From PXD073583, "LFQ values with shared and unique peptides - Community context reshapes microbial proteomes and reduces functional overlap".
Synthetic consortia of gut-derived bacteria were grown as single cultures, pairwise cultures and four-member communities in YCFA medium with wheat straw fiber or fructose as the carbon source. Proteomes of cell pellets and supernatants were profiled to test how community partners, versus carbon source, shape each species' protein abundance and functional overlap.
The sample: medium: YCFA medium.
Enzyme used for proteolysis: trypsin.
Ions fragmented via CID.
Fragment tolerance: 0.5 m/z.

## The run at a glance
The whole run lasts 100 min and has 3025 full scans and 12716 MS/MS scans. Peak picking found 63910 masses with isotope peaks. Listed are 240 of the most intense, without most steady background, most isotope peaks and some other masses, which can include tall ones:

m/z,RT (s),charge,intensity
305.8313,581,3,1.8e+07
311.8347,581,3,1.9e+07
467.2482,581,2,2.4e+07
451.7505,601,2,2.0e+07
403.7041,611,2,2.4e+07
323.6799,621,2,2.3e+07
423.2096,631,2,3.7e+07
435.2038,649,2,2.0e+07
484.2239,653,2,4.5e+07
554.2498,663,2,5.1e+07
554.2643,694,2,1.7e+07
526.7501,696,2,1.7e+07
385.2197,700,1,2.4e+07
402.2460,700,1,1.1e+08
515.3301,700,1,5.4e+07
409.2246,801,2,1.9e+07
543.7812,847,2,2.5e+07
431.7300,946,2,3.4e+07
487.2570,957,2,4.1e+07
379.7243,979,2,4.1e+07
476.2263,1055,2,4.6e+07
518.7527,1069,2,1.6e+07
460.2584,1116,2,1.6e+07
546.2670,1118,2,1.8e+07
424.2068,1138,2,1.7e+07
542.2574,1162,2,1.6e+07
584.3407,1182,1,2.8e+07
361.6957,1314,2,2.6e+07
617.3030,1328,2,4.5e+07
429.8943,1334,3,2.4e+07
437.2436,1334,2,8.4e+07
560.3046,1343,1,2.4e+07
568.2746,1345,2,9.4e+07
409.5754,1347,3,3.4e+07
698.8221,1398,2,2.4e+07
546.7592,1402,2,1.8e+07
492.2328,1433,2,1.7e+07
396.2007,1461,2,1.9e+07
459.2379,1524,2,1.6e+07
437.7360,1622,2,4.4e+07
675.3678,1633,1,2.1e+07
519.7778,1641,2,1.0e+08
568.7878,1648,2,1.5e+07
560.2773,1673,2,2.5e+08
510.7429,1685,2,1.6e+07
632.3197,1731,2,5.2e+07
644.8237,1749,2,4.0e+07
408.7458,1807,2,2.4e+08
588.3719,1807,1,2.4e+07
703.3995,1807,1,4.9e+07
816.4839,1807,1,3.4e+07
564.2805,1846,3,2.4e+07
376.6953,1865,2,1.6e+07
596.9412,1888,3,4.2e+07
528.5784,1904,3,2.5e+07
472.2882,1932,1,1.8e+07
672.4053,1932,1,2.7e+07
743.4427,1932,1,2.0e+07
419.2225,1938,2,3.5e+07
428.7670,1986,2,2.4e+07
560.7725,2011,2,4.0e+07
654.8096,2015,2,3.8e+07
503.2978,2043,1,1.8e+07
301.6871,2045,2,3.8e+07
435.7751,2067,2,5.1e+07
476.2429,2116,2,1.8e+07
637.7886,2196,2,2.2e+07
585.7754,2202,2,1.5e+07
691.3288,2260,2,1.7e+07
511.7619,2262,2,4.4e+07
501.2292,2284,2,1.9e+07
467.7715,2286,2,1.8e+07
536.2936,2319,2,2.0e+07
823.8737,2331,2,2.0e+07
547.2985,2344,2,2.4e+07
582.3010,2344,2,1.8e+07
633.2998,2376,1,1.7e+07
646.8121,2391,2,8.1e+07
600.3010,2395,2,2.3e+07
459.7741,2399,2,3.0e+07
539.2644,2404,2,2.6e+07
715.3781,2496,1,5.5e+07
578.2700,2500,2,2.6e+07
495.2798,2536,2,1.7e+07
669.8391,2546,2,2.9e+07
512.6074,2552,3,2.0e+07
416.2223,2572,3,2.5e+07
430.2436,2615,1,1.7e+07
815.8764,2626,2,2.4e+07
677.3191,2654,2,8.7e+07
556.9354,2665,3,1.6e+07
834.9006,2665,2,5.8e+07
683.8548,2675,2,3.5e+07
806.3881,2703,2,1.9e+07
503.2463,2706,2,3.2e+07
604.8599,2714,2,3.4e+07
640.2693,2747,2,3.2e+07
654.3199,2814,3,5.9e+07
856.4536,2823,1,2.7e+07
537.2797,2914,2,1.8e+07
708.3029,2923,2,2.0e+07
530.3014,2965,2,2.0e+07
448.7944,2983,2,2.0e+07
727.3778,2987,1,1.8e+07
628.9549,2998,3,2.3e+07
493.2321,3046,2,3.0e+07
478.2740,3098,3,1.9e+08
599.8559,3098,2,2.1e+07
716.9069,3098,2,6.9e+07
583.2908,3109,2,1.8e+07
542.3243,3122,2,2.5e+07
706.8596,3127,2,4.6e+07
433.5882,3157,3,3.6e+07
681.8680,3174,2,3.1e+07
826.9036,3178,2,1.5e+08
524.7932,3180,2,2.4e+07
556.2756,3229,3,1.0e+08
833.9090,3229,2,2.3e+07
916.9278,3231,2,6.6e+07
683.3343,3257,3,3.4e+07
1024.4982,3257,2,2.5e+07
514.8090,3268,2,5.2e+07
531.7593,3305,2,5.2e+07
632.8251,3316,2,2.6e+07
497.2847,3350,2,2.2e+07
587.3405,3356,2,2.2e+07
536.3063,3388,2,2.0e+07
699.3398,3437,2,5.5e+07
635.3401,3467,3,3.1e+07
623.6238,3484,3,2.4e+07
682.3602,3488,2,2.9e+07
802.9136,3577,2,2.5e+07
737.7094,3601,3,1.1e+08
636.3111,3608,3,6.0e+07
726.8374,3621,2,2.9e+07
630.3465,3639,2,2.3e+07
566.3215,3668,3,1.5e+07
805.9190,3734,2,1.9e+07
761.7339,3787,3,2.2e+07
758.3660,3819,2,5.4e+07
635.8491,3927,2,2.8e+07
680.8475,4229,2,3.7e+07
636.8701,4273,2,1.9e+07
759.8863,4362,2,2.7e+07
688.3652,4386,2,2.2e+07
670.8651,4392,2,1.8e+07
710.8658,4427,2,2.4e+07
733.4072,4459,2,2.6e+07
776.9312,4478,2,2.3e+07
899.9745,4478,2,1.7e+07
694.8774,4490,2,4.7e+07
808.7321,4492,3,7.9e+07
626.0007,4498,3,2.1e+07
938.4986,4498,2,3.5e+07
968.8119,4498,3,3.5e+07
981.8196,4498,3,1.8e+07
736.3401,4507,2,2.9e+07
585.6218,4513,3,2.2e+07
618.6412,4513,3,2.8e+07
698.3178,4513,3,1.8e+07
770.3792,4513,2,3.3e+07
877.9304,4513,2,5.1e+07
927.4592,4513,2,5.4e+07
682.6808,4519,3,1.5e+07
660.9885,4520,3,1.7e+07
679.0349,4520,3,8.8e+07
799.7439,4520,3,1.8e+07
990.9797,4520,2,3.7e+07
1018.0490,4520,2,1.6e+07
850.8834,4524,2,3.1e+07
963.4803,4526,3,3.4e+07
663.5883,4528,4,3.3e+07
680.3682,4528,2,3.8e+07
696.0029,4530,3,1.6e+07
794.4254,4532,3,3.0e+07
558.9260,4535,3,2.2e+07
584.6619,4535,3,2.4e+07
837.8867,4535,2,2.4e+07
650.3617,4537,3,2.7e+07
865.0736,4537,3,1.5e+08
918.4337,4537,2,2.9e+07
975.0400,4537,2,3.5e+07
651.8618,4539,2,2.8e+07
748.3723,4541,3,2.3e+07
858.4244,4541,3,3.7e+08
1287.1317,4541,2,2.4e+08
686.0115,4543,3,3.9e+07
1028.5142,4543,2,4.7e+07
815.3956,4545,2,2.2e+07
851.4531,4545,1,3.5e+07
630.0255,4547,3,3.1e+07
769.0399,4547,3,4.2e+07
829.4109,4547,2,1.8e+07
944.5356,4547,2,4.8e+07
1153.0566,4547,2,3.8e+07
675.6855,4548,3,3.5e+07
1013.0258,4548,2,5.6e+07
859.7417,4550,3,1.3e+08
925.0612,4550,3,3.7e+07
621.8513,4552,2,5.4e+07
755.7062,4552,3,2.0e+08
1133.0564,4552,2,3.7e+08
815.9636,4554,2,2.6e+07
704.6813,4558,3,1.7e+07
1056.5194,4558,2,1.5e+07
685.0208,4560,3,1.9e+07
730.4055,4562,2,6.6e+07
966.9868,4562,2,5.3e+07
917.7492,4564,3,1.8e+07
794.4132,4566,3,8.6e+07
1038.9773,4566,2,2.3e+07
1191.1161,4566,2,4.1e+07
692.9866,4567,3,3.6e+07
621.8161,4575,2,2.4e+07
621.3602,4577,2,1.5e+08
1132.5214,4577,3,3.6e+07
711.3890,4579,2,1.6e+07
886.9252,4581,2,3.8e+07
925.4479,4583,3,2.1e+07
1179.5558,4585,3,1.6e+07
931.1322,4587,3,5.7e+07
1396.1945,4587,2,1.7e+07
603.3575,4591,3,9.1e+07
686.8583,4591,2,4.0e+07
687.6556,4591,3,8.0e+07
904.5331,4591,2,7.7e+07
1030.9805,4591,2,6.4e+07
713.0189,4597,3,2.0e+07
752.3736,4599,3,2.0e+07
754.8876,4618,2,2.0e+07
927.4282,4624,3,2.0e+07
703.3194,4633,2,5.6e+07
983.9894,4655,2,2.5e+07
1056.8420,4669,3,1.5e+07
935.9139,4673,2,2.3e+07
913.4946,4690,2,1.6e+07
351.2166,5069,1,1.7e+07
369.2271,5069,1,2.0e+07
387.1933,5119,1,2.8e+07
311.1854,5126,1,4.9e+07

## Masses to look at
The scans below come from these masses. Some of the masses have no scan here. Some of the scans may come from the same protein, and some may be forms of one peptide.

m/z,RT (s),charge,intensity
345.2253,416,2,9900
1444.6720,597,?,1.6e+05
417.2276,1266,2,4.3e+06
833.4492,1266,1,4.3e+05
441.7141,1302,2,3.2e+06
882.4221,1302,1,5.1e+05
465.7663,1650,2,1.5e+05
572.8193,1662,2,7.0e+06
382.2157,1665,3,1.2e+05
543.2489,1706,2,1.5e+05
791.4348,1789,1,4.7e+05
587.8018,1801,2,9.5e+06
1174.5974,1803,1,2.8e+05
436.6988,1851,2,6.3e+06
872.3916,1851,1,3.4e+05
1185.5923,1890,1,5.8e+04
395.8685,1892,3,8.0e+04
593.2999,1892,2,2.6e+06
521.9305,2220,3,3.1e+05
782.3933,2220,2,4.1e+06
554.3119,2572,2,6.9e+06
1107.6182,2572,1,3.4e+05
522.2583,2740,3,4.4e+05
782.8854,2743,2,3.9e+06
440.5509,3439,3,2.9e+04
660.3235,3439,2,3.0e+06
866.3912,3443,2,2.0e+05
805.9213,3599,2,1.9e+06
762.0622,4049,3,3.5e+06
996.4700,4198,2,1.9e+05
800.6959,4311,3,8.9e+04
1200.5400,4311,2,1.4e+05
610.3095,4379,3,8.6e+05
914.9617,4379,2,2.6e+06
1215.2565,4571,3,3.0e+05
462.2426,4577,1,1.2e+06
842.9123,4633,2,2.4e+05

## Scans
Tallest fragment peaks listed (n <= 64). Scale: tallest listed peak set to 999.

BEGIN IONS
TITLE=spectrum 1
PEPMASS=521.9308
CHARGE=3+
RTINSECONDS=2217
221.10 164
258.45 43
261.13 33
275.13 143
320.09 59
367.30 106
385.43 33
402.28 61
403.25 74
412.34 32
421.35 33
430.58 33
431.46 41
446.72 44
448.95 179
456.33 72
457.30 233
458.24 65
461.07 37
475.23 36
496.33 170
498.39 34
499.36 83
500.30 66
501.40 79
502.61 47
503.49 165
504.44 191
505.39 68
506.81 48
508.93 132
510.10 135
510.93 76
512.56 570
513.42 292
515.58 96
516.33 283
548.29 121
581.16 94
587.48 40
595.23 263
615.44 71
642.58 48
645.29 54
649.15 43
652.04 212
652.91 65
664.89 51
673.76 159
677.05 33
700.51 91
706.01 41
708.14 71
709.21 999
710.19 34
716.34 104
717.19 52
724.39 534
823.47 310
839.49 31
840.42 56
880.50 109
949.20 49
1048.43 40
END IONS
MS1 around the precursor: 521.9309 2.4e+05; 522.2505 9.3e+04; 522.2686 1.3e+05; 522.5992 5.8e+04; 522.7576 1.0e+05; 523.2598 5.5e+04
Peak annotations: y3 +GAK (275.13) | y4 +Q (403.25) | y5 +I (516.33) | y6 +V (615.44) | y10^2+ (508.93) | b5 (548.29) | b6 +T (649.15) | b9^2+ +GDQ (475.23) | b10 +V (1048.43) | b11^2+ +I (581.16) | b12^2+ +Q (645.29) | b13^2+ +G (673.76) | b14^2+ +A (709.21) | y5-18 (498.39) | y5-17 (499.36) | y14-18^2+ (716.34) | b14-18^2+ (700.51)
First choice: NGNYVTGDQVIQGAK (prob. 99%)
From: Ig-like domain (Group 2) (SAMN02745229_02748, A0A1M5ZVN4, Butyrivibrio fibrisolvens)

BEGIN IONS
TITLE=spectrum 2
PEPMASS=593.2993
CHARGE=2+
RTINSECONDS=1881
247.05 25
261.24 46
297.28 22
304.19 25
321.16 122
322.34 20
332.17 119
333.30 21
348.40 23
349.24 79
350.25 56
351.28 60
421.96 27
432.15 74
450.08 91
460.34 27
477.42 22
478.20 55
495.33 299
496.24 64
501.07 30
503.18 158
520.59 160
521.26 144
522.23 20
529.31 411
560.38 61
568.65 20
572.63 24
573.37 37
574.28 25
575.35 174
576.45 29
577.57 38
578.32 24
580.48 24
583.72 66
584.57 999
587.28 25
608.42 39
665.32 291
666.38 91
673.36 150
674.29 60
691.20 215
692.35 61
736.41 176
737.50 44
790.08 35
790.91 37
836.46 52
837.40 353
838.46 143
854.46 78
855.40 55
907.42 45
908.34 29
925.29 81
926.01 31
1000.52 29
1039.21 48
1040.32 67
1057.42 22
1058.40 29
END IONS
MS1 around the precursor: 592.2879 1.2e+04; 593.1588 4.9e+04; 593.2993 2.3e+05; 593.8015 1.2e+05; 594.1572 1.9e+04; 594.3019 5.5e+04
Peak annotations: y2 +NK (261.24) | y3 +A (332.17) | y4 +Y (495.33) | y5 +I (608.42) | y6 +G (665.32) | y7 +A (736.41) | y8 +T (837.40) | y9 +Y (1000.52) | y10 +G (1057.42) | y10^2+ (529.31) | b4 (349.24) | b5 +T (450.08) | b6 +A (521.26) | b8 +GI (691.20) | b9 +Y (854.46) | b10 +A (925.29) | y4-17 (478.20) | b5-18 (432.15) | b6-18 (503.18) | b8-18 (673.36) | b9-18 (836.46) | b10-18 (907.42) | a4 (321.16) | precursor-18^2+ (584.57) | y4 13C (496.24) | b6 13C (522.23) | y6 13C (666.38) | b8-18 13C (674.29) | b8 13C (692.35) | y7 13C (737.50) | y8 13C (838.46) | b9 13C (855.40) | b10-18 13C (908.34)
First choice: GAGYTAGIYANK (prob. 99%)
From: Ig-like domain (Group 2) (SAMN02745229_02748, A0A1M5ZVN4, Butyrivibrio fibrisolvens)

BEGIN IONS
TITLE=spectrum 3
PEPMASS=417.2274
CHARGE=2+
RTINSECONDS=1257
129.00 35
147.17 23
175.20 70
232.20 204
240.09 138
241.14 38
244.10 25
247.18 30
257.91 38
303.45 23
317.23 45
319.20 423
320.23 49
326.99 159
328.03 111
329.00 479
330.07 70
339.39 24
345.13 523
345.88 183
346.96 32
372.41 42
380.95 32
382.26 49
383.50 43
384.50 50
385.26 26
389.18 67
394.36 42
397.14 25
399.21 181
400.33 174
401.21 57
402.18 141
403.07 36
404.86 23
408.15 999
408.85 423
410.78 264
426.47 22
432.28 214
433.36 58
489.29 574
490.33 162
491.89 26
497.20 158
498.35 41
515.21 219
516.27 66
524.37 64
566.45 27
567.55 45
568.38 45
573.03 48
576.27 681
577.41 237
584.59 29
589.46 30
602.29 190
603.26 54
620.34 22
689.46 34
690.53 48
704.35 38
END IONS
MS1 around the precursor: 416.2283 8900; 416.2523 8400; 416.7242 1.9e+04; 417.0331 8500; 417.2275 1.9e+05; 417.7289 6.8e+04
Peak annotations: y1 +R (175.20) | y2 +G (232.20) | y3 +S (319.20) | y4 +I (432.28) | y5 +G (489.29) | y6 +S (576.27) | y7 +I (689.46) | b4 (345.13) | b5 +G (402.18) | b6 +I (515.21) | b7 +S (602.29) | b3-18 (240.09) | b6-18 (497.20) | precursor-18^2+ (408.15) | b5 13C (403.07) | y4 13C (433.36) | y5 13C (490.33) | b6-18 13C (498.35) | b6 13C (516.27) | y6 13C (577.41) | b7 13C (603.26)
First choice: GSISGISGR (prob. 99%)
From: Ig-like domain (Group 2) (SAMN02745229_02748, A0A1M5ZVN4, Butyrivibrio fibrisolvens)

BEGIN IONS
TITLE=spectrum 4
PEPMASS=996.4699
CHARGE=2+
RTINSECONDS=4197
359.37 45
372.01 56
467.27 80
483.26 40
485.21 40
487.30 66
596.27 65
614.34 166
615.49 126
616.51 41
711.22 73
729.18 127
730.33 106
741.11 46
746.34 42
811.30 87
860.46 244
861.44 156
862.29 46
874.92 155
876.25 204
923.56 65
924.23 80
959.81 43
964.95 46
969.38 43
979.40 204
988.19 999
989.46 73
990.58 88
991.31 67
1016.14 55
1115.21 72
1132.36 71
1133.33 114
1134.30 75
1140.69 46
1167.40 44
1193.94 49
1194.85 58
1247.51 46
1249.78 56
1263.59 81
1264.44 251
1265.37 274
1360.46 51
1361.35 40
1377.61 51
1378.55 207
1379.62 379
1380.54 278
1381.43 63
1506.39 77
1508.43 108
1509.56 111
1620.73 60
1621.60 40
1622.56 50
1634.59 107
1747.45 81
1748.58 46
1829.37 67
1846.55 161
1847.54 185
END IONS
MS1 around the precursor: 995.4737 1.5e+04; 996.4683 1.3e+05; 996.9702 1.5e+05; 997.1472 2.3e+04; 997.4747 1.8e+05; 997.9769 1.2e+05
Peak annotations: none made
First choice: unassigned

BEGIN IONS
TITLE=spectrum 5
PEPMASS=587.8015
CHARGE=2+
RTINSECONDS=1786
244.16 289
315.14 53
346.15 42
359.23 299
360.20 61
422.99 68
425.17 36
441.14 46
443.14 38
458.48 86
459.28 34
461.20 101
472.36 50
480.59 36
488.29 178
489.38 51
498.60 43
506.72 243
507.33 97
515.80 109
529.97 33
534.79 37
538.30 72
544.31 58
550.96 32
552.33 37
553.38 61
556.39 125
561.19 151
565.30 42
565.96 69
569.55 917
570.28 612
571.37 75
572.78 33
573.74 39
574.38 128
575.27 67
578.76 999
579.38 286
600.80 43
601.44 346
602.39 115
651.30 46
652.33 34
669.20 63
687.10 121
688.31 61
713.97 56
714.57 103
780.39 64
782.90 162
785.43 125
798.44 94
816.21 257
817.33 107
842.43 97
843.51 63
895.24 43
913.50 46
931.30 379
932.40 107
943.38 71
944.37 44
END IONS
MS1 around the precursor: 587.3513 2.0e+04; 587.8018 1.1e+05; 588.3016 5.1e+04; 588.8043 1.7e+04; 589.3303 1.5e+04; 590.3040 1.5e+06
Peak annotations: y2 +PK (244.16) | y3 +D (359.23) | y4 +E (488.29) | y5 +I (601.44) | y6 +L (714.57) | y7 +A (785.43) | y8 +G (842.43) | y9 +T (943.38) | y10^2+ +S (515.80) | b6 (461.20) | b7 +L (574.38) | b9 +IE (816.21) | b10 +D (931.30) | b4-18 (315.14) | b6-18 (443.14) | b7-18 (556.39) | b9-18 (798.44) | b10-18 (913.50) | precursor-18^2+ (578.76) | y3 13C (360.20) | y4 13C (489.38) | y5 13C (602.39) | b9 13C (817.33) | y8 13C (843.51) | b10 13C (932.40) | y9 13C (944.37)
First choice: GSSTGALIEDPK (prob. 99%)
From: Ig-like domain (Group 2) (SAMN02745229_02748, A0A1M5ZVN4, Butyrivibrio fibrisolvens)

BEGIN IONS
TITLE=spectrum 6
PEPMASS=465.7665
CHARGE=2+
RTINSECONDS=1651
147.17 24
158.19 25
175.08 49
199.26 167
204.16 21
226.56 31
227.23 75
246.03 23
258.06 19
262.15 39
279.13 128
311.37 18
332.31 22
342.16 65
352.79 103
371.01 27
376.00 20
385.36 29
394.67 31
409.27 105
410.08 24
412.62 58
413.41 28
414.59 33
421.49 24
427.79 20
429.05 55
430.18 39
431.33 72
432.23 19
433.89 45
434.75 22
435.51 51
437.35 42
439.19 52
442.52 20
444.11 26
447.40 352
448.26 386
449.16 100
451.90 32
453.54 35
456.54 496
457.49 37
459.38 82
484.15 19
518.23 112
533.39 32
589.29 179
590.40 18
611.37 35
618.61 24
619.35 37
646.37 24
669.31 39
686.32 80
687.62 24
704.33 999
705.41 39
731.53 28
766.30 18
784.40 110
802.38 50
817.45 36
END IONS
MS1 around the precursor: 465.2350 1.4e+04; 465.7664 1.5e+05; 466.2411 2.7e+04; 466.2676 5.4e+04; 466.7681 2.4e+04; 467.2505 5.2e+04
Peak annotations: none made
First choice: unassigned

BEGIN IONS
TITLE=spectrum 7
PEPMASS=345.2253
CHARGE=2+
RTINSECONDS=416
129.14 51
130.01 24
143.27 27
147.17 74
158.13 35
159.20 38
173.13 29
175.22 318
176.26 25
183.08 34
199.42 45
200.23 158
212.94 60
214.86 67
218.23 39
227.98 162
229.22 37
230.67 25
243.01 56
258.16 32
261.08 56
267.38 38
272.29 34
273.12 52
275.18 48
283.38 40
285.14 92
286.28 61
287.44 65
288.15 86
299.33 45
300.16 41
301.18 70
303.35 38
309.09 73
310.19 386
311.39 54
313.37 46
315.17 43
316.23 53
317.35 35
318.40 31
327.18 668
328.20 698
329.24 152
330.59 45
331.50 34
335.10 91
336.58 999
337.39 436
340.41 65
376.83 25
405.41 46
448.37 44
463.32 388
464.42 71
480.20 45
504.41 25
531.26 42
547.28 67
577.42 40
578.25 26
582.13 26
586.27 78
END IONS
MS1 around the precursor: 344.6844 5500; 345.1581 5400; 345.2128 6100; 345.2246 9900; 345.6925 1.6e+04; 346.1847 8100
Peak annotations: none made
First choice: unidentified

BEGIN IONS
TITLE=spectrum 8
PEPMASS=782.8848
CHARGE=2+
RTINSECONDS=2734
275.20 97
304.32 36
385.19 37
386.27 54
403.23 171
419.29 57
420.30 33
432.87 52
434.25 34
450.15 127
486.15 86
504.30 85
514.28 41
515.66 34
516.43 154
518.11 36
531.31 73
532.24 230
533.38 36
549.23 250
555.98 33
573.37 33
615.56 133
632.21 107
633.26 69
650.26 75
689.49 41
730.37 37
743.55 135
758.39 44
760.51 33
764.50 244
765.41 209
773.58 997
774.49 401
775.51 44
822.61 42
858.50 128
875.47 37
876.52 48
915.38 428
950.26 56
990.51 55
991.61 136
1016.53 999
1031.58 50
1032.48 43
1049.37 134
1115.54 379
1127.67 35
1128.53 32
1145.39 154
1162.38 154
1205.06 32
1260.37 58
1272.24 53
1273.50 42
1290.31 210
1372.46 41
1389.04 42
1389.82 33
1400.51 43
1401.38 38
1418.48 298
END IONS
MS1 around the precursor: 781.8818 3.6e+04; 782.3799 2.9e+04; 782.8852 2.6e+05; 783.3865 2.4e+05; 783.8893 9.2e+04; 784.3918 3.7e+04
Relative to scan 1, the neutral mass is about 0.98 Da heavier. Shared peaks include scan 1's y3, y4, y5 and y6.
Peak annotations: y3 +GAK (275.20) | y4 +Q (403.23) | y5 +I (516.43) | y6 +V (615.56) | y7 +Q (743.55) | y8 +D (858.50) | y9 +G (915.38) | y10 +T (1016.53) | y11 +V (1115.54) | b4 (450.15) | b5 +V (549.23) | b6 +T (650.26) | b9 +GDQ (950.26) | b10 +V (1049.37) | b11 +I (1162.38) | b14 +QGA (1418.48) | y4-18 (385.19) | y4-17 (386.27) | b5-18 (531.31) | b5-17 (532.24) | b6-18 (632.21) | b10-18 (1031.58) | b11-17 (1145.39) | b12-17 (1273.50) | b14-18 (1400.51) | precursor-18^2+ (773.58) | b5-17 13C (533.38) | b14-18 13C (1401.38)
First choice: N[Deamidated]GNYVTGDQVIQGAK (prob. 85%); else NGN[Deamidated]YVTGDQVIQGAK (prob. 10%)
From: Ig-like domain (Group 2) (SAMN02745229_02748, A0A1M5ZVN4, Butyrivibrio fibrisolvens)

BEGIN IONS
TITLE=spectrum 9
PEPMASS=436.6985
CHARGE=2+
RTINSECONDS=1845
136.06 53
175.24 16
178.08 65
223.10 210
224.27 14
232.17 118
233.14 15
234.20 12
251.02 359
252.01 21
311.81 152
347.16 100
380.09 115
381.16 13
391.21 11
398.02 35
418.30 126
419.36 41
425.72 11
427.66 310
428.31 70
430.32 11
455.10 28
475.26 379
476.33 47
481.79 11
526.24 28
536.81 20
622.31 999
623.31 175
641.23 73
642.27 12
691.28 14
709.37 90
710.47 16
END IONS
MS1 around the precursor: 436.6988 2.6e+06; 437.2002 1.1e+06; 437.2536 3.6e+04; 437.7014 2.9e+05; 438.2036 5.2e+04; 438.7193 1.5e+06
Peak annotations: y2 +GR (232.17) | y3 +D (347.16) | y4 +A (418.30) | y5 +G (475.26) | y6 +F (622.31) | y6^2+ (311.81) | y7 +S (709.37) | b2 +YS (251.02) | b4 +FG (455.10) | b5 +A (526.24) | b6 +D (641.23) | b3-18 (380.09) | a2 (223.10) | precursor-18^2+ (427.66) | b3-18 13C (381.16) | y4 13C (419.36) | y5 13C (476.33) | y6 13C (623.31) | b6 13C (642.27) | y7 13C (710.47)
First choice: YSFGADGR (prob. 99%)
From: Ig-like domain (Group 2) (SAMN02745229_02748, A0A1M5ZVN4, Butyrivibrio fibrisolvens)

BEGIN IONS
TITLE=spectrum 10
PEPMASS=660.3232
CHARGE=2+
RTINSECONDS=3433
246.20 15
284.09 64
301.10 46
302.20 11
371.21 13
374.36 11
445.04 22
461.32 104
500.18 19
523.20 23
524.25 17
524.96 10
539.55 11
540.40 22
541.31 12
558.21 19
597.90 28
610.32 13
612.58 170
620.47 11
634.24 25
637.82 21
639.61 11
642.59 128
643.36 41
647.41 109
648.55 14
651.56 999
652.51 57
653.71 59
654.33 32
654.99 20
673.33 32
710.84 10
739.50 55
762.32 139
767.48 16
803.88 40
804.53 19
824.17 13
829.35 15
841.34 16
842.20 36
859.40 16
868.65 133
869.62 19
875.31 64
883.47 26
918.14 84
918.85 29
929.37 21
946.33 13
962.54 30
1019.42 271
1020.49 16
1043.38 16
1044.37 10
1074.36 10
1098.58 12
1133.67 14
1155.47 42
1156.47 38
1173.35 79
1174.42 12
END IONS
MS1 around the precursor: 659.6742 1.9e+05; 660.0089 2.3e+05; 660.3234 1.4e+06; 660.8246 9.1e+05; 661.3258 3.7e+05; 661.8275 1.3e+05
Peak annotations: y4 (461.32) | y5 +W (647.41) | y6 +D (762.32) | y7 +I (875.31) | y8 +S (962.54) | y9 +G (1019.42) | b2 +WN (301.10) | b4 +GS (445.04) | b6 +ID (673.33) | b10 (1173.35) | b2-17 (284.09) | b5-18 (540.40) | b7-17 (842.20) | b8-17 (929.37) | b10-18 (1155.47) | precursor-18^2+ (651.56) | y5 13C (648.55) | y9 13C (1020.49) | b10 13C (1174.42)
First choice: WNGSIDWSQVK (prob. 99%)
From: Ig-like domain (Group 2) (SAMN02745229_02748, A0A1M5ZVN4, Butyrivibrio fibrisolvens)

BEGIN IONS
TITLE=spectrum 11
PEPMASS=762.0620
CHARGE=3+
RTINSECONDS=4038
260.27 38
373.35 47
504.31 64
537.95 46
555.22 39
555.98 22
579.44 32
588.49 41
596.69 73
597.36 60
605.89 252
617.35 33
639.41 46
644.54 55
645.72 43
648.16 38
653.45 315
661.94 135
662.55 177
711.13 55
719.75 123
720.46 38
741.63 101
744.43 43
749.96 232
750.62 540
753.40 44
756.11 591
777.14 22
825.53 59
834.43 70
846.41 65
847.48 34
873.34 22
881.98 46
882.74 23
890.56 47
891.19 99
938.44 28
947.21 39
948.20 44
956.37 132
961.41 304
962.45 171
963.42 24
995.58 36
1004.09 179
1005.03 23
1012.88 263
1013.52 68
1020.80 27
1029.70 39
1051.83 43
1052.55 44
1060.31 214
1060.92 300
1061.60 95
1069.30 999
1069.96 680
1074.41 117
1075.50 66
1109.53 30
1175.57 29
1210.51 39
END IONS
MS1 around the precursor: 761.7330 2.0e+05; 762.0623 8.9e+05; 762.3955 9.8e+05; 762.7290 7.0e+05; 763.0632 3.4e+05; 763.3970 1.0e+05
Peak annotations: none made
First choice: unassigned

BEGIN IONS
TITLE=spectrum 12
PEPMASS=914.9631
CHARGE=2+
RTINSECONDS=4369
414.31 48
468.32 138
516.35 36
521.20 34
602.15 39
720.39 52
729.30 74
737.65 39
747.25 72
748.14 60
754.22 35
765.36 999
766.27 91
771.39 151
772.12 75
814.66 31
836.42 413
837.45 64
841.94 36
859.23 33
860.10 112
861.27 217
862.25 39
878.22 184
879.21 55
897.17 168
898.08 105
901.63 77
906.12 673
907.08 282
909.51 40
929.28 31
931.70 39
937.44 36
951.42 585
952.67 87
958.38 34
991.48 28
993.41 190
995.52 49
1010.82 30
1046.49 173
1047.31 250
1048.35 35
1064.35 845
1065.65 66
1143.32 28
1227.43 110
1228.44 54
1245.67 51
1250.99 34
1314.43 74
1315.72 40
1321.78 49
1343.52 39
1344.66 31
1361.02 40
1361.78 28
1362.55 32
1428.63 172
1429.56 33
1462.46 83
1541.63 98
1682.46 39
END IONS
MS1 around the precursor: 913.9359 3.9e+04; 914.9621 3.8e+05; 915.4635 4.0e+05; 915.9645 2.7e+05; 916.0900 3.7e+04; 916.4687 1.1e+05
Peak annotations: y4 (468.32) | y8 (836.42) | y9 +D (951.42) | y11 +YI (1227.43) | y12 +S (1314.43) | y13 +N (1428.63) | y14 +L (1541.63) | y14^2+ (771.39) | b5 (602.15) | b7 +YI (878.22) | b8 +D (993.41) | b13 (1462.46) | b7-18 (860.10) | b7-17 (861.27) | b10-18 (1143.32) | b12-18 (1343.52) | y7 or b6 (765.36) | b9-18 or y10-18 (1046.49) | b9-17 or y10-17 (1047.31) | y10 or b9 (1064.35) | precursor-18^2+ (906.12) | y8 13C (837.45) | b7-17 13C (862.25) | b7 13C (879.21) | y11 13C (1228.44) | y13 13C (1429.56)
First choice: TWLNSYIDAPSLTGYK (prob. 99%)
From: Ig-like domain (Group 2) (SAMN02745229_02748, A0A1M5ZVN4, Butyrivibrio fibrisolvens)

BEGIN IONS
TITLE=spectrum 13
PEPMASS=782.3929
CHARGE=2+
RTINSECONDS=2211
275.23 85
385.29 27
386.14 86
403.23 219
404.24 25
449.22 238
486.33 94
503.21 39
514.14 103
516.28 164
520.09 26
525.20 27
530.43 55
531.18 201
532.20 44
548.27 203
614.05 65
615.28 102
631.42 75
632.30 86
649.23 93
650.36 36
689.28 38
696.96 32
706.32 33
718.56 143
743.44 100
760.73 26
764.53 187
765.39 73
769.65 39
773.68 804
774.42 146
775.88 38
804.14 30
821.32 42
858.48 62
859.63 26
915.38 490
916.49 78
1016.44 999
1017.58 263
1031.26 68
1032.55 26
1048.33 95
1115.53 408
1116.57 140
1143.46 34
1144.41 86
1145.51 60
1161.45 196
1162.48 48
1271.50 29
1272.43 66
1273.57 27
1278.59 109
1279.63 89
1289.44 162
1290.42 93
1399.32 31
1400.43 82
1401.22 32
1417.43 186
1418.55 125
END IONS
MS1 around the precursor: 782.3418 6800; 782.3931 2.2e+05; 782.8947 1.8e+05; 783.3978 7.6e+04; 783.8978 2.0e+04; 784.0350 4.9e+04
Same neutral mass as scan 1, at another charge and at about the same time. Shared peaks include that scan's b5, b6, b10, y3, y4, y5 and y6.
Peak annotations: y3 +GAK (275.23) | y4 +Q (403.23) | y5 +I (516.28) | y6 +V (615.28) | y7 +Q (743.44) | y8 +D (858.48) | y9 +G (915.38) | y10 +T (1016.44) | y11 +V (1115.53) | y12 +Y (1278.59) | y13^2+ +N (696.96) | b4 (449.22) | b5 +V (548.27) | b6 +T (649.23) | b7 +G (706.32) | b8 +D (821.32) | b10 +QV (1048.33) | b11 +I (1161.45) | b12 +Q (1289.44) | b14 +GA (1417.43) | y4-18 (385.29) | y4-17 (386.14) | b5-17 (531.18) | b6-17 (632.30) | b7-17 (689.28) | b8-17 (804.14) | b10-17 (1031.26) | b11-18 (1143.46) | b11-17 (1144.41) | b12-18 (1271.50) | b12-17 (1272.43) | b14-17 (1400.43) | a5 (520.09) | precursor-18^2+ (773.68) | y4 13C (404.24) | b5-17 13C (532.20) | b6 13C (650.36) | y8 13C (859.63) | y9 13C (916.49) | y10 13C (1017.58) | y11 13C (1116.57) | b11-17 13C (1145.51) | b11 13C (1162.48) | b12-17 13C (1273.57) | y12 13C (1279.63) | b12 13C (1290.42) | b14 13C (1418.55)
First choice: NGNYVTGDQVIQGAK (prob. 99%)
From: Ig-like domain (Group 2) (SAMN02745229_02748, A0A1M5ZVN4, Butyrivibrio fibrisolvens)

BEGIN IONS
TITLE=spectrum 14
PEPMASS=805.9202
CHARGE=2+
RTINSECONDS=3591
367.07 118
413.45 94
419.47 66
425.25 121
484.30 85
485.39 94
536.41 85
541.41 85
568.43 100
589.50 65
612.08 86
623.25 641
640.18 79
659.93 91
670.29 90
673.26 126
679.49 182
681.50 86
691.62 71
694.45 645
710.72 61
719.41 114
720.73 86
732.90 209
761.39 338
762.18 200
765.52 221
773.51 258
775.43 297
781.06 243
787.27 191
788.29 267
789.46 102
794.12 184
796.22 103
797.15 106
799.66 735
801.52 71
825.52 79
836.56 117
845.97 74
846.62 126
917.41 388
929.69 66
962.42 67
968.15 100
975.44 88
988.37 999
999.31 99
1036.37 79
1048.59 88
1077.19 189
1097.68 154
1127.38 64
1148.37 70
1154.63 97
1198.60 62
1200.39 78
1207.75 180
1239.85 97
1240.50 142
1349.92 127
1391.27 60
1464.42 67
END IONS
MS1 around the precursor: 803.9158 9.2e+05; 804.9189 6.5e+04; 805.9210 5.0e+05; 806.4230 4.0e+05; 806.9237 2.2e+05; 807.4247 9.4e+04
Peak annotations: y3 +YSR (425.25) | y5 +PT (623.25) | y6 +A (694.45) | y7 +A (765.52) | y8 +A (836.56) | y9 +Y (999.31) | y11 +AQ (1198.60) | b3 +IWL (413.45) | b4 +A (484.30) | b6 +QY (775.43) | b7 +A (846.62) | b8 +A (917.41) | b9 +A (988.37) | b12 +PTY (1349.92) | precursor-18^2+ (797.15)
First choice: IWLAQYAAAPTYSR (prob. 99%)
From: Ig-like domain (Group 2) (SAMN02745229_02748, A0A1M5ZVN4, Butyrivibrio fibrisolvens)

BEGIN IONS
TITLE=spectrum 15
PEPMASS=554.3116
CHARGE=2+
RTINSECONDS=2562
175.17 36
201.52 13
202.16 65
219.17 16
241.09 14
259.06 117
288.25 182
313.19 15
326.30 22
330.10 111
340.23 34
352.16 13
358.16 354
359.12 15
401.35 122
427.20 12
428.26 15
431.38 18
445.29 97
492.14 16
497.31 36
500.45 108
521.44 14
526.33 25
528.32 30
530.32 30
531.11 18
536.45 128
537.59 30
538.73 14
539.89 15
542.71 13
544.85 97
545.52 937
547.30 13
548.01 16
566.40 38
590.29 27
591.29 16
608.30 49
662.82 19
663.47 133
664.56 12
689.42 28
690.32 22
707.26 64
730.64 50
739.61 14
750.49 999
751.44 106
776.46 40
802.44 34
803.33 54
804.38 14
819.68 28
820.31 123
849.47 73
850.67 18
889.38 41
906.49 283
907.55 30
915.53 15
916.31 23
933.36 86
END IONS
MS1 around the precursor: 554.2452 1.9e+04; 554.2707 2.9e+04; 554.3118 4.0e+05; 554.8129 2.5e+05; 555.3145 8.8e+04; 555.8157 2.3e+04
Peak annotations: y1 +R (175.17) | y2 +I (288.25) | y3 +I (401.35) | y4 +V (500.45) | y5 +Y (663.47) | y6 +S (750.49) | y7 +V (849.47) | y8 +G (906.49) | y9^2+ +S (497.31) | b2 +NS (202.16) | b3 +G (259.06) | b4 +V (358.16) | b5 +S (445.29) | b6 +Y (608.30) | b7 +V (707.26) | b8 +I (820.31) | b9 +I (933.36) | b4-18 (340.23) | b6-18 (590.29) | b7-18 (689.42) | b8-18 (802.44) | b8-17 (803.33) | a4 (330.10) | precursor-18^2+ (545.52) | b4 13C (359.12) | y5 13C (664.56) | y6 13C (751.44) | b8-17 13C (804.38) | y8 13C (907.55)
First choice: NSGVSYVIIR (prob. 99%)
From: Ig-like domain (Group 2) (SAMN02745229_02748, A0A1M5ZVN4, Butyrivibrio fibrisolvens)

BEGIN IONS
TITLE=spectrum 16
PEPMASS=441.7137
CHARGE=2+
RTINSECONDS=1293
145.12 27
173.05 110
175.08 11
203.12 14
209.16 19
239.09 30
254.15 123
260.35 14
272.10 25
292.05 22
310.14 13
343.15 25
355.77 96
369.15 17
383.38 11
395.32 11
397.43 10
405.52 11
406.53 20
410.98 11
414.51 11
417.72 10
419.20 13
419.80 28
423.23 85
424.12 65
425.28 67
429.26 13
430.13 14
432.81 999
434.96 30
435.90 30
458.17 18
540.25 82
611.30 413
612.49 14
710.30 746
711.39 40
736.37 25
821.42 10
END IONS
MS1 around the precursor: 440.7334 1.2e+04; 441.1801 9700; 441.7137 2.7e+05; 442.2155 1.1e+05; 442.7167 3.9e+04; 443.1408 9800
Peak annotations: y3 +YDK (425.28) | y4 +D (540.25) | y5 +A (611.30) | y6 +V (710.30) | y6^2+ (355.77) | b2 +AT (173.05) | b3 +V (272.10) | b4 +A (343.15) | b5 +D (458.17) | b7 +YD (736.37) | b3-18 (254.15) | a2 (145.12) | precursor-18^2+ (432.81) | y5 13C (612.49) | y6 13C (711.39)
First choice: ATVADYDK (prob. 99%)
From: Ig-like domain (Group 2) (SAMN02745229_02748, A0A1M5ZVN4, Butyrivibrio fibrisolvens)

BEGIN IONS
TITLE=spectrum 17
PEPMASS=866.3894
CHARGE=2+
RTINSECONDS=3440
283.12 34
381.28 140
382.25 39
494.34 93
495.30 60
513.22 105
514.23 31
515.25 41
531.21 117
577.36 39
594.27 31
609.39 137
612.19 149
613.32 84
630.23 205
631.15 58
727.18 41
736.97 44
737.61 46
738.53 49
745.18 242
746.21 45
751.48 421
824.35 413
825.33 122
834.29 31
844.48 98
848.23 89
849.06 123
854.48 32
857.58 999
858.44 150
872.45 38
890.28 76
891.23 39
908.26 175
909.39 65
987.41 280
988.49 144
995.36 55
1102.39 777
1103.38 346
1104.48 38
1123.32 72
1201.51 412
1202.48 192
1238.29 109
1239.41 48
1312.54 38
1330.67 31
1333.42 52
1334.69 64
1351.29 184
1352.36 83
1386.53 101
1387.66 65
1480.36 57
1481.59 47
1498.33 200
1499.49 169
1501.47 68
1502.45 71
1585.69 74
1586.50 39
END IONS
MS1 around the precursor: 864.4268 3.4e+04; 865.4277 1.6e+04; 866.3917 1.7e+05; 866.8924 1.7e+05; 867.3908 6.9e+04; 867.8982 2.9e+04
Peak annotations: y3 +FSK (381.28) | y5 +DL (609.39) | y7 +SQ (824.35) | y8 +Y (987.41) | y9 +D (1102.39) | y10 +V (1201.51) | y12 +GQ (1386.53) | y13 +D (1501.47) | y13^2+ (751.48) | b5 (531.21) | b6 +V (630.23) | b7 +D (745.18) | b8 +Y (908.26) | b9 +S (995.36) | b10 +Q (1123.32) | b11 +D (1238.29) | b14 +LFS (1585.69) | y11-17 (1312.54) | b5-18 (513.22) | b6-18 (612.19) | b7-18 (727.18) | b8-18 (890.28) | b12-18 (1333.42) | y4 or y8^2+ (494.34) | precursor-18^2+ (857.58) | y3 13C (382.25) | b6 13C (631.15) | b7 13C (746.21) | y7 13C (825.33) | b8 13C (909.39) | y8 13C (988.49) | y9 13C (1103.38) | y10 13C (1202.48) | b11 13C (1239.41) | y12 13C (1387.66) | y13 13C (1502.45) | b14 13C (1586.50)
First choice: TEDGQVDYSQDLFSK (prob. 99%)
From: Asparagine--tRNA ligase (asnS, A0A1M6A1A2, Butyrivibrio fibrisolvens)

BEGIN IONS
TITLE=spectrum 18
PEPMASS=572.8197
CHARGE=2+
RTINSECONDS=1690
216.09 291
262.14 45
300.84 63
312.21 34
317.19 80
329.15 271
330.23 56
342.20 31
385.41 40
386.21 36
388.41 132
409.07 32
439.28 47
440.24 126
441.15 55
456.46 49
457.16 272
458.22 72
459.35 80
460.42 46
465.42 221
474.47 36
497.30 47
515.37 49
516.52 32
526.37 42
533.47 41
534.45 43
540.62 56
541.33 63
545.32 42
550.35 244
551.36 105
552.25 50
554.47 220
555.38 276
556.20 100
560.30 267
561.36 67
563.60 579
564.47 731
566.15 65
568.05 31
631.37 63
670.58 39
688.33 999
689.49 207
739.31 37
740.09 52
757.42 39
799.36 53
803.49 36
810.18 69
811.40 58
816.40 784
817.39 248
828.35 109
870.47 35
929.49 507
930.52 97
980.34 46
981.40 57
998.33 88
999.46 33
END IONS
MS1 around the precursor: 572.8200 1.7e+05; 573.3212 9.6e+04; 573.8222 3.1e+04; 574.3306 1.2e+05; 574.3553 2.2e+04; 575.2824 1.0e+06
Peak annotations: y3 +GLK (317.19) | y4 +A (388.41) | y5 +A (459.35) | y6 +T (560.30) | y7 +A (631.37) | y8 +G (688.33) | y9 +Q (816.40) | y10 +I (929.49) | y10^2+ (465.42) | b2 +TN (216.09) | b3 +I (329.15) | b4 +Q (457.16) | b8 (757.42) | b9 +A (828.35) | y9-17 (799.36) | b3-17 (312.21) | b4-18 (439.28) | b4-17 (440.24) | b5-17 (497.30) | b8-18 (739.31) | b11-17 (981.40) | precursor-18^2+ (563.60) | b4 13C (458.22) | y6 13C (561.36) | y8 13C (689.49) | y9 13C (817.39) | y10 13C (930.52)
First choice: TNIQGATAAGLK (prob. 99%)
From: Ig-like domain (Group 2) (SAMN02745229_02748, A0A1M5ZVN4, Butyrivibrio fibrisolvens)

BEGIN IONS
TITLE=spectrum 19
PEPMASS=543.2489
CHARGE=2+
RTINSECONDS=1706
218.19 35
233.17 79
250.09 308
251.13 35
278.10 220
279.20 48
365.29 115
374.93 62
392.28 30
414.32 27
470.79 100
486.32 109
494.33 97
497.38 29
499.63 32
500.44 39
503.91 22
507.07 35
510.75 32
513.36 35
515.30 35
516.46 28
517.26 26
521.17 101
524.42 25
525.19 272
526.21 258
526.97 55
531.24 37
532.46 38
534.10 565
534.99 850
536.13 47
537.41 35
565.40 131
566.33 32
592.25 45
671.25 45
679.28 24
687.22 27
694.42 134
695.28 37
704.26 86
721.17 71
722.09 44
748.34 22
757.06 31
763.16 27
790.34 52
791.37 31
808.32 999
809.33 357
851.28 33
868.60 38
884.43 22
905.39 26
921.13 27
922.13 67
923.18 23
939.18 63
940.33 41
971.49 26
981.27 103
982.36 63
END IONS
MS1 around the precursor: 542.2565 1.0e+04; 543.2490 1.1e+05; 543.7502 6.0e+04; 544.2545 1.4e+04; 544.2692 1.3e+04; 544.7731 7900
Peak annotations: y2 +AK (218.19) | y3 +F (365.29) | y4 +E (494.33) | y5 +A (565.40) | y6 +E (694.42) | y7 +N (808.32) | y8 +Y (971.49) | y8^2+ (486.32) | b2 +NY (278.10) | b3 +N (392.28) | b4 +E (521.17) | b5 +A (592.25) | b6 +E (721.17) | y7-18 (790.34) | b6-17 (704.26) | b7-17 (851.28) | a2 (250.09) | precursor-18^2+ (534.10) | y5 13C (566.33) | y6 13C (695.28) | b6 13C (722.09) | y7 13C (809.33)
First choice: NYNEAEFAK (prob. 99%)
From: asparagine synthase (glutamine-hydrolyzing) (SAMN02745229_01329, A0A1M5XV30, Butyrivibrio fibrisolvens)

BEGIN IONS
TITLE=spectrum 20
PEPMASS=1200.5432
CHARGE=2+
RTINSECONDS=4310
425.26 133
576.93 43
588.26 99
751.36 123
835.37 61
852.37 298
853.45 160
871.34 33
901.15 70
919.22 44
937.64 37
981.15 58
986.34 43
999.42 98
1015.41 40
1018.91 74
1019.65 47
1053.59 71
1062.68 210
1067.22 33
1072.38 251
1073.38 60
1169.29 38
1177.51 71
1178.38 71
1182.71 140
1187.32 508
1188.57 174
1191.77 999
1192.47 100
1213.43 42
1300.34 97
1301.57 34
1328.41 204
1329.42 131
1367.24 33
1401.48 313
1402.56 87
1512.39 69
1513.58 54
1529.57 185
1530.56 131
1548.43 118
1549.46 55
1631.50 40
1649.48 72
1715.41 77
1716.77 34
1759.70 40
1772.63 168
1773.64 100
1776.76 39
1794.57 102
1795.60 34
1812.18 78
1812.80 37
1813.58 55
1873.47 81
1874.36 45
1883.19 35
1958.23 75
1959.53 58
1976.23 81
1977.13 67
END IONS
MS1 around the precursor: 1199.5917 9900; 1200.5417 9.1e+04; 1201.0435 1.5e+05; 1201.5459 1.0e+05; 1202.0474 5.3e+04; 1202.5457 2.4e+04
Peak annotations: y3 +YDK (425.26) | y4 +Y (588.26) | y5 +Y (751.36) | y6 +T (852.37) | y7 +Y (1015.41) | y8 +G (1072.38) | y9 +D (1187.32) | y10 +I (1300.34) | y11 +T (1401.48) | y12 +Q (1529.57) | y14 +GW (1772.63) | y15 +T (1873.47) | y15^2+ (937.64) | y16^2+ +Y (1018.91) | y17^2+ +S (1062.68) | b7 (871.34) | b8 +Q (999.42) | b10 +TI (1213.43) | b11 +D (1328.41) | b13 +GY (1548.43) | b14 +T (1649.48) | b15 +Y (1812.80) | y6-17 (835.37) | y9-18 (1169.29) | b15-18 (1794.57) | precursor-18^2+ (1191.77) | precursor-17^2+ (1192.47) | y6 13C (853.45) | y8 13C (1073.38) | b11 13C (1329.42) | y11 13C (1402.56) | b13 13C (1549.46) | y14 13C (1773.64) | y15 13C (1874.36)
First choice: LYSYTGWQTIDGYTYYYDK (prob. 99%)
From: Ig-like domain (Group 2) (SAMN02745229_02748, A0A1M5ZVN4, Butyrivibrio fibrisolvens)

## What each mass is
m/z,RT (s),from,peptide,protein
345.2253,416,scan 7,unassigned,-
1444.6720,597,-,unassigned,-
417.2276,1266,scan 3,GSISGISGR,Ig-like domain (Group 2) (A0A1M5ZVN4)
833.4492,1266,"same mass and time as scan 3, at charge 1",GSISGISGR,Ig-like domain (Group 2) (A0A1M5ZVN4)
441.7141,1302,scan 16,ATVADYDK,Ig-like domain (Group 2) (A0A1M5ZVN4)
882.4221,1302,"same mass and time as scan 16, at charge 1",ATVADYDK,Ig-like domain (Group 2) (A0A1M5ZVN4)
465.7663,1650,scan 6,unassigned,-
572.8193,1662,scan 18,TNIQGATAAGLK,Ig-like domain (Group 2) (A0A1M5ZVN4)
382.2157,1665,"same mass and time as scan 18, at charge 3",TNIQGATAAGLK,Ig-like domain (Group 2) (A0A1M5ZVN4)
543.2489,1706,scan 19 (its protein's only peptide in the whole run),NYNEAEFAK,asparagine synthase (glutamine-hydrolyzing) (A0A1M5XV30) (rests on one peptide)
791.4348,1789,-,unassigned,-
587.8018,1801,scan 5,GSSTGALIEDPK,Ig-like domain (Group 2) (A0A1M5ZVN4)
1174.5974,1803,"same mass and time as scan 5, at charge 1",GSSTGALIEDPK,Ig-like domain (Group 2) (A0A1M5ZVN4)
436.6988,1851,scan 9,YSFGADGR,Ig-like domain (Group 2) (A0A1M5ZVN4)
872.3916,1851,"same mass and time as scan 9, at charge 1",YSFGADGR,Ig-like domain (Group 2) (A0A1M5ZVN4)
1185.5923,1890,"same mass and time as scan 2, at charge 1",GAGYTAGIYANK,Ig-like domain (Group 2) (A0A1M5ZVN4)
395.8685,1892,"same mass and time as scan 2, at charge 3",GAGYTAGIYANK,Ig-like domain (Group 2) (A0A1M5ZVN4)
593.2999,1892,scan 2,GAGYTAGIYANK,Ig-like domain (Group 2) (A0A1M5ZVN4)
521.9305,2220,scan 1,NGNYVTGDQVIQGAK,Ig-like domain (Group 2) (A0A1M5ZVN4)
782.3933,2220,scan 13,NGNYVTGDQVIQGAK,Ig-like domain (Group 2) (A0A1M5ZVN4)
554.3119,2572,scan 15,NSGVSYVIIR,Ig-like domain (Group 2) (A0A1M5ZVN4)
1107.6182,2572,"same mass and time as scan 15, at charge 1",NSGVSYVIIR,Ig-like domain (Group 2) (A0A1M5ZVN4)
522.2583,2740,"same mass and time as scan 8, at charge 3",N[Deamidated]GNYVTGDQVIQGAK (site uncertain),Ig-like domain (Group 2) (A0A1M5ZVN4)
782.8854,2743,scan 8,N[Deamidated]GNYVTGDQVIQGAK (site uncertain),Ig-like domain (Group 2) (A0A1M5ZVN4)
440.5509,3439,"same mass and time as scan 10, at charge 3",WNGSIDWSQVK,Ig-like domain (Group 2) (A0A1M5ZVN4)
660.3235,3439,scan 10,WNGSIDWSQVK,Ig-like domain (Group 2) (A0A1M5ZVN4)
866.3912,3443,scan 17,TEDGQVDYSQDLFSK,asnS
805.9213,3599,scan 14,IWLAQYAAAPTYSR,Ig-like domain (Group 2) (A0A1M5ZVN4)
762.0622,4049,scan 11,unassigned,-
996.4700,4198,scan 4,unassigned,-
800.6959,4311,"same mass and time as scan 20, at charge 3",LYSYTGWQTIDGYTYYYDK,Ig-like domain (Group 2) (A0A1M5ZVN4)
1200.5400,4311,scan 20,LYSYTGWQTIDGYTYYYDK,Ig-like domain (Group 2) (A0A1M5ZVN4)
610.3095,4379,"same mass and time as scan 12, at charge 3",TWLNSYIDAPSLTGYK,Ig-like domain (Group 2) (A0A1M5ZVN4)
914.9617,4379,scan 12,TWLNSYIDAPSLTGYK,Ig-like domain (Group 2) (A0A1M5ZVN4)
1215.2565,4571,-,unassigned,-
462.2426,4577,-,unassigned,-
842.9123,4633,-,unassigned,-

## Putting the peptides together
- Scans 1, 2, 3, 5, 8, 9, 10, 12, 13, 14, 15, 16, 18 and 20: 12 peptides of Ig-like domain (Group 2) (SAMN02745229_02748, A0A1M5ZVN4, Butyrivibrio fibrisolvens). These scans cover residues 926-933, 945-986, 1001-1021, 1026-1037, 1040-1051, 1118-1159 and 1171-1179 of its 1189 residues.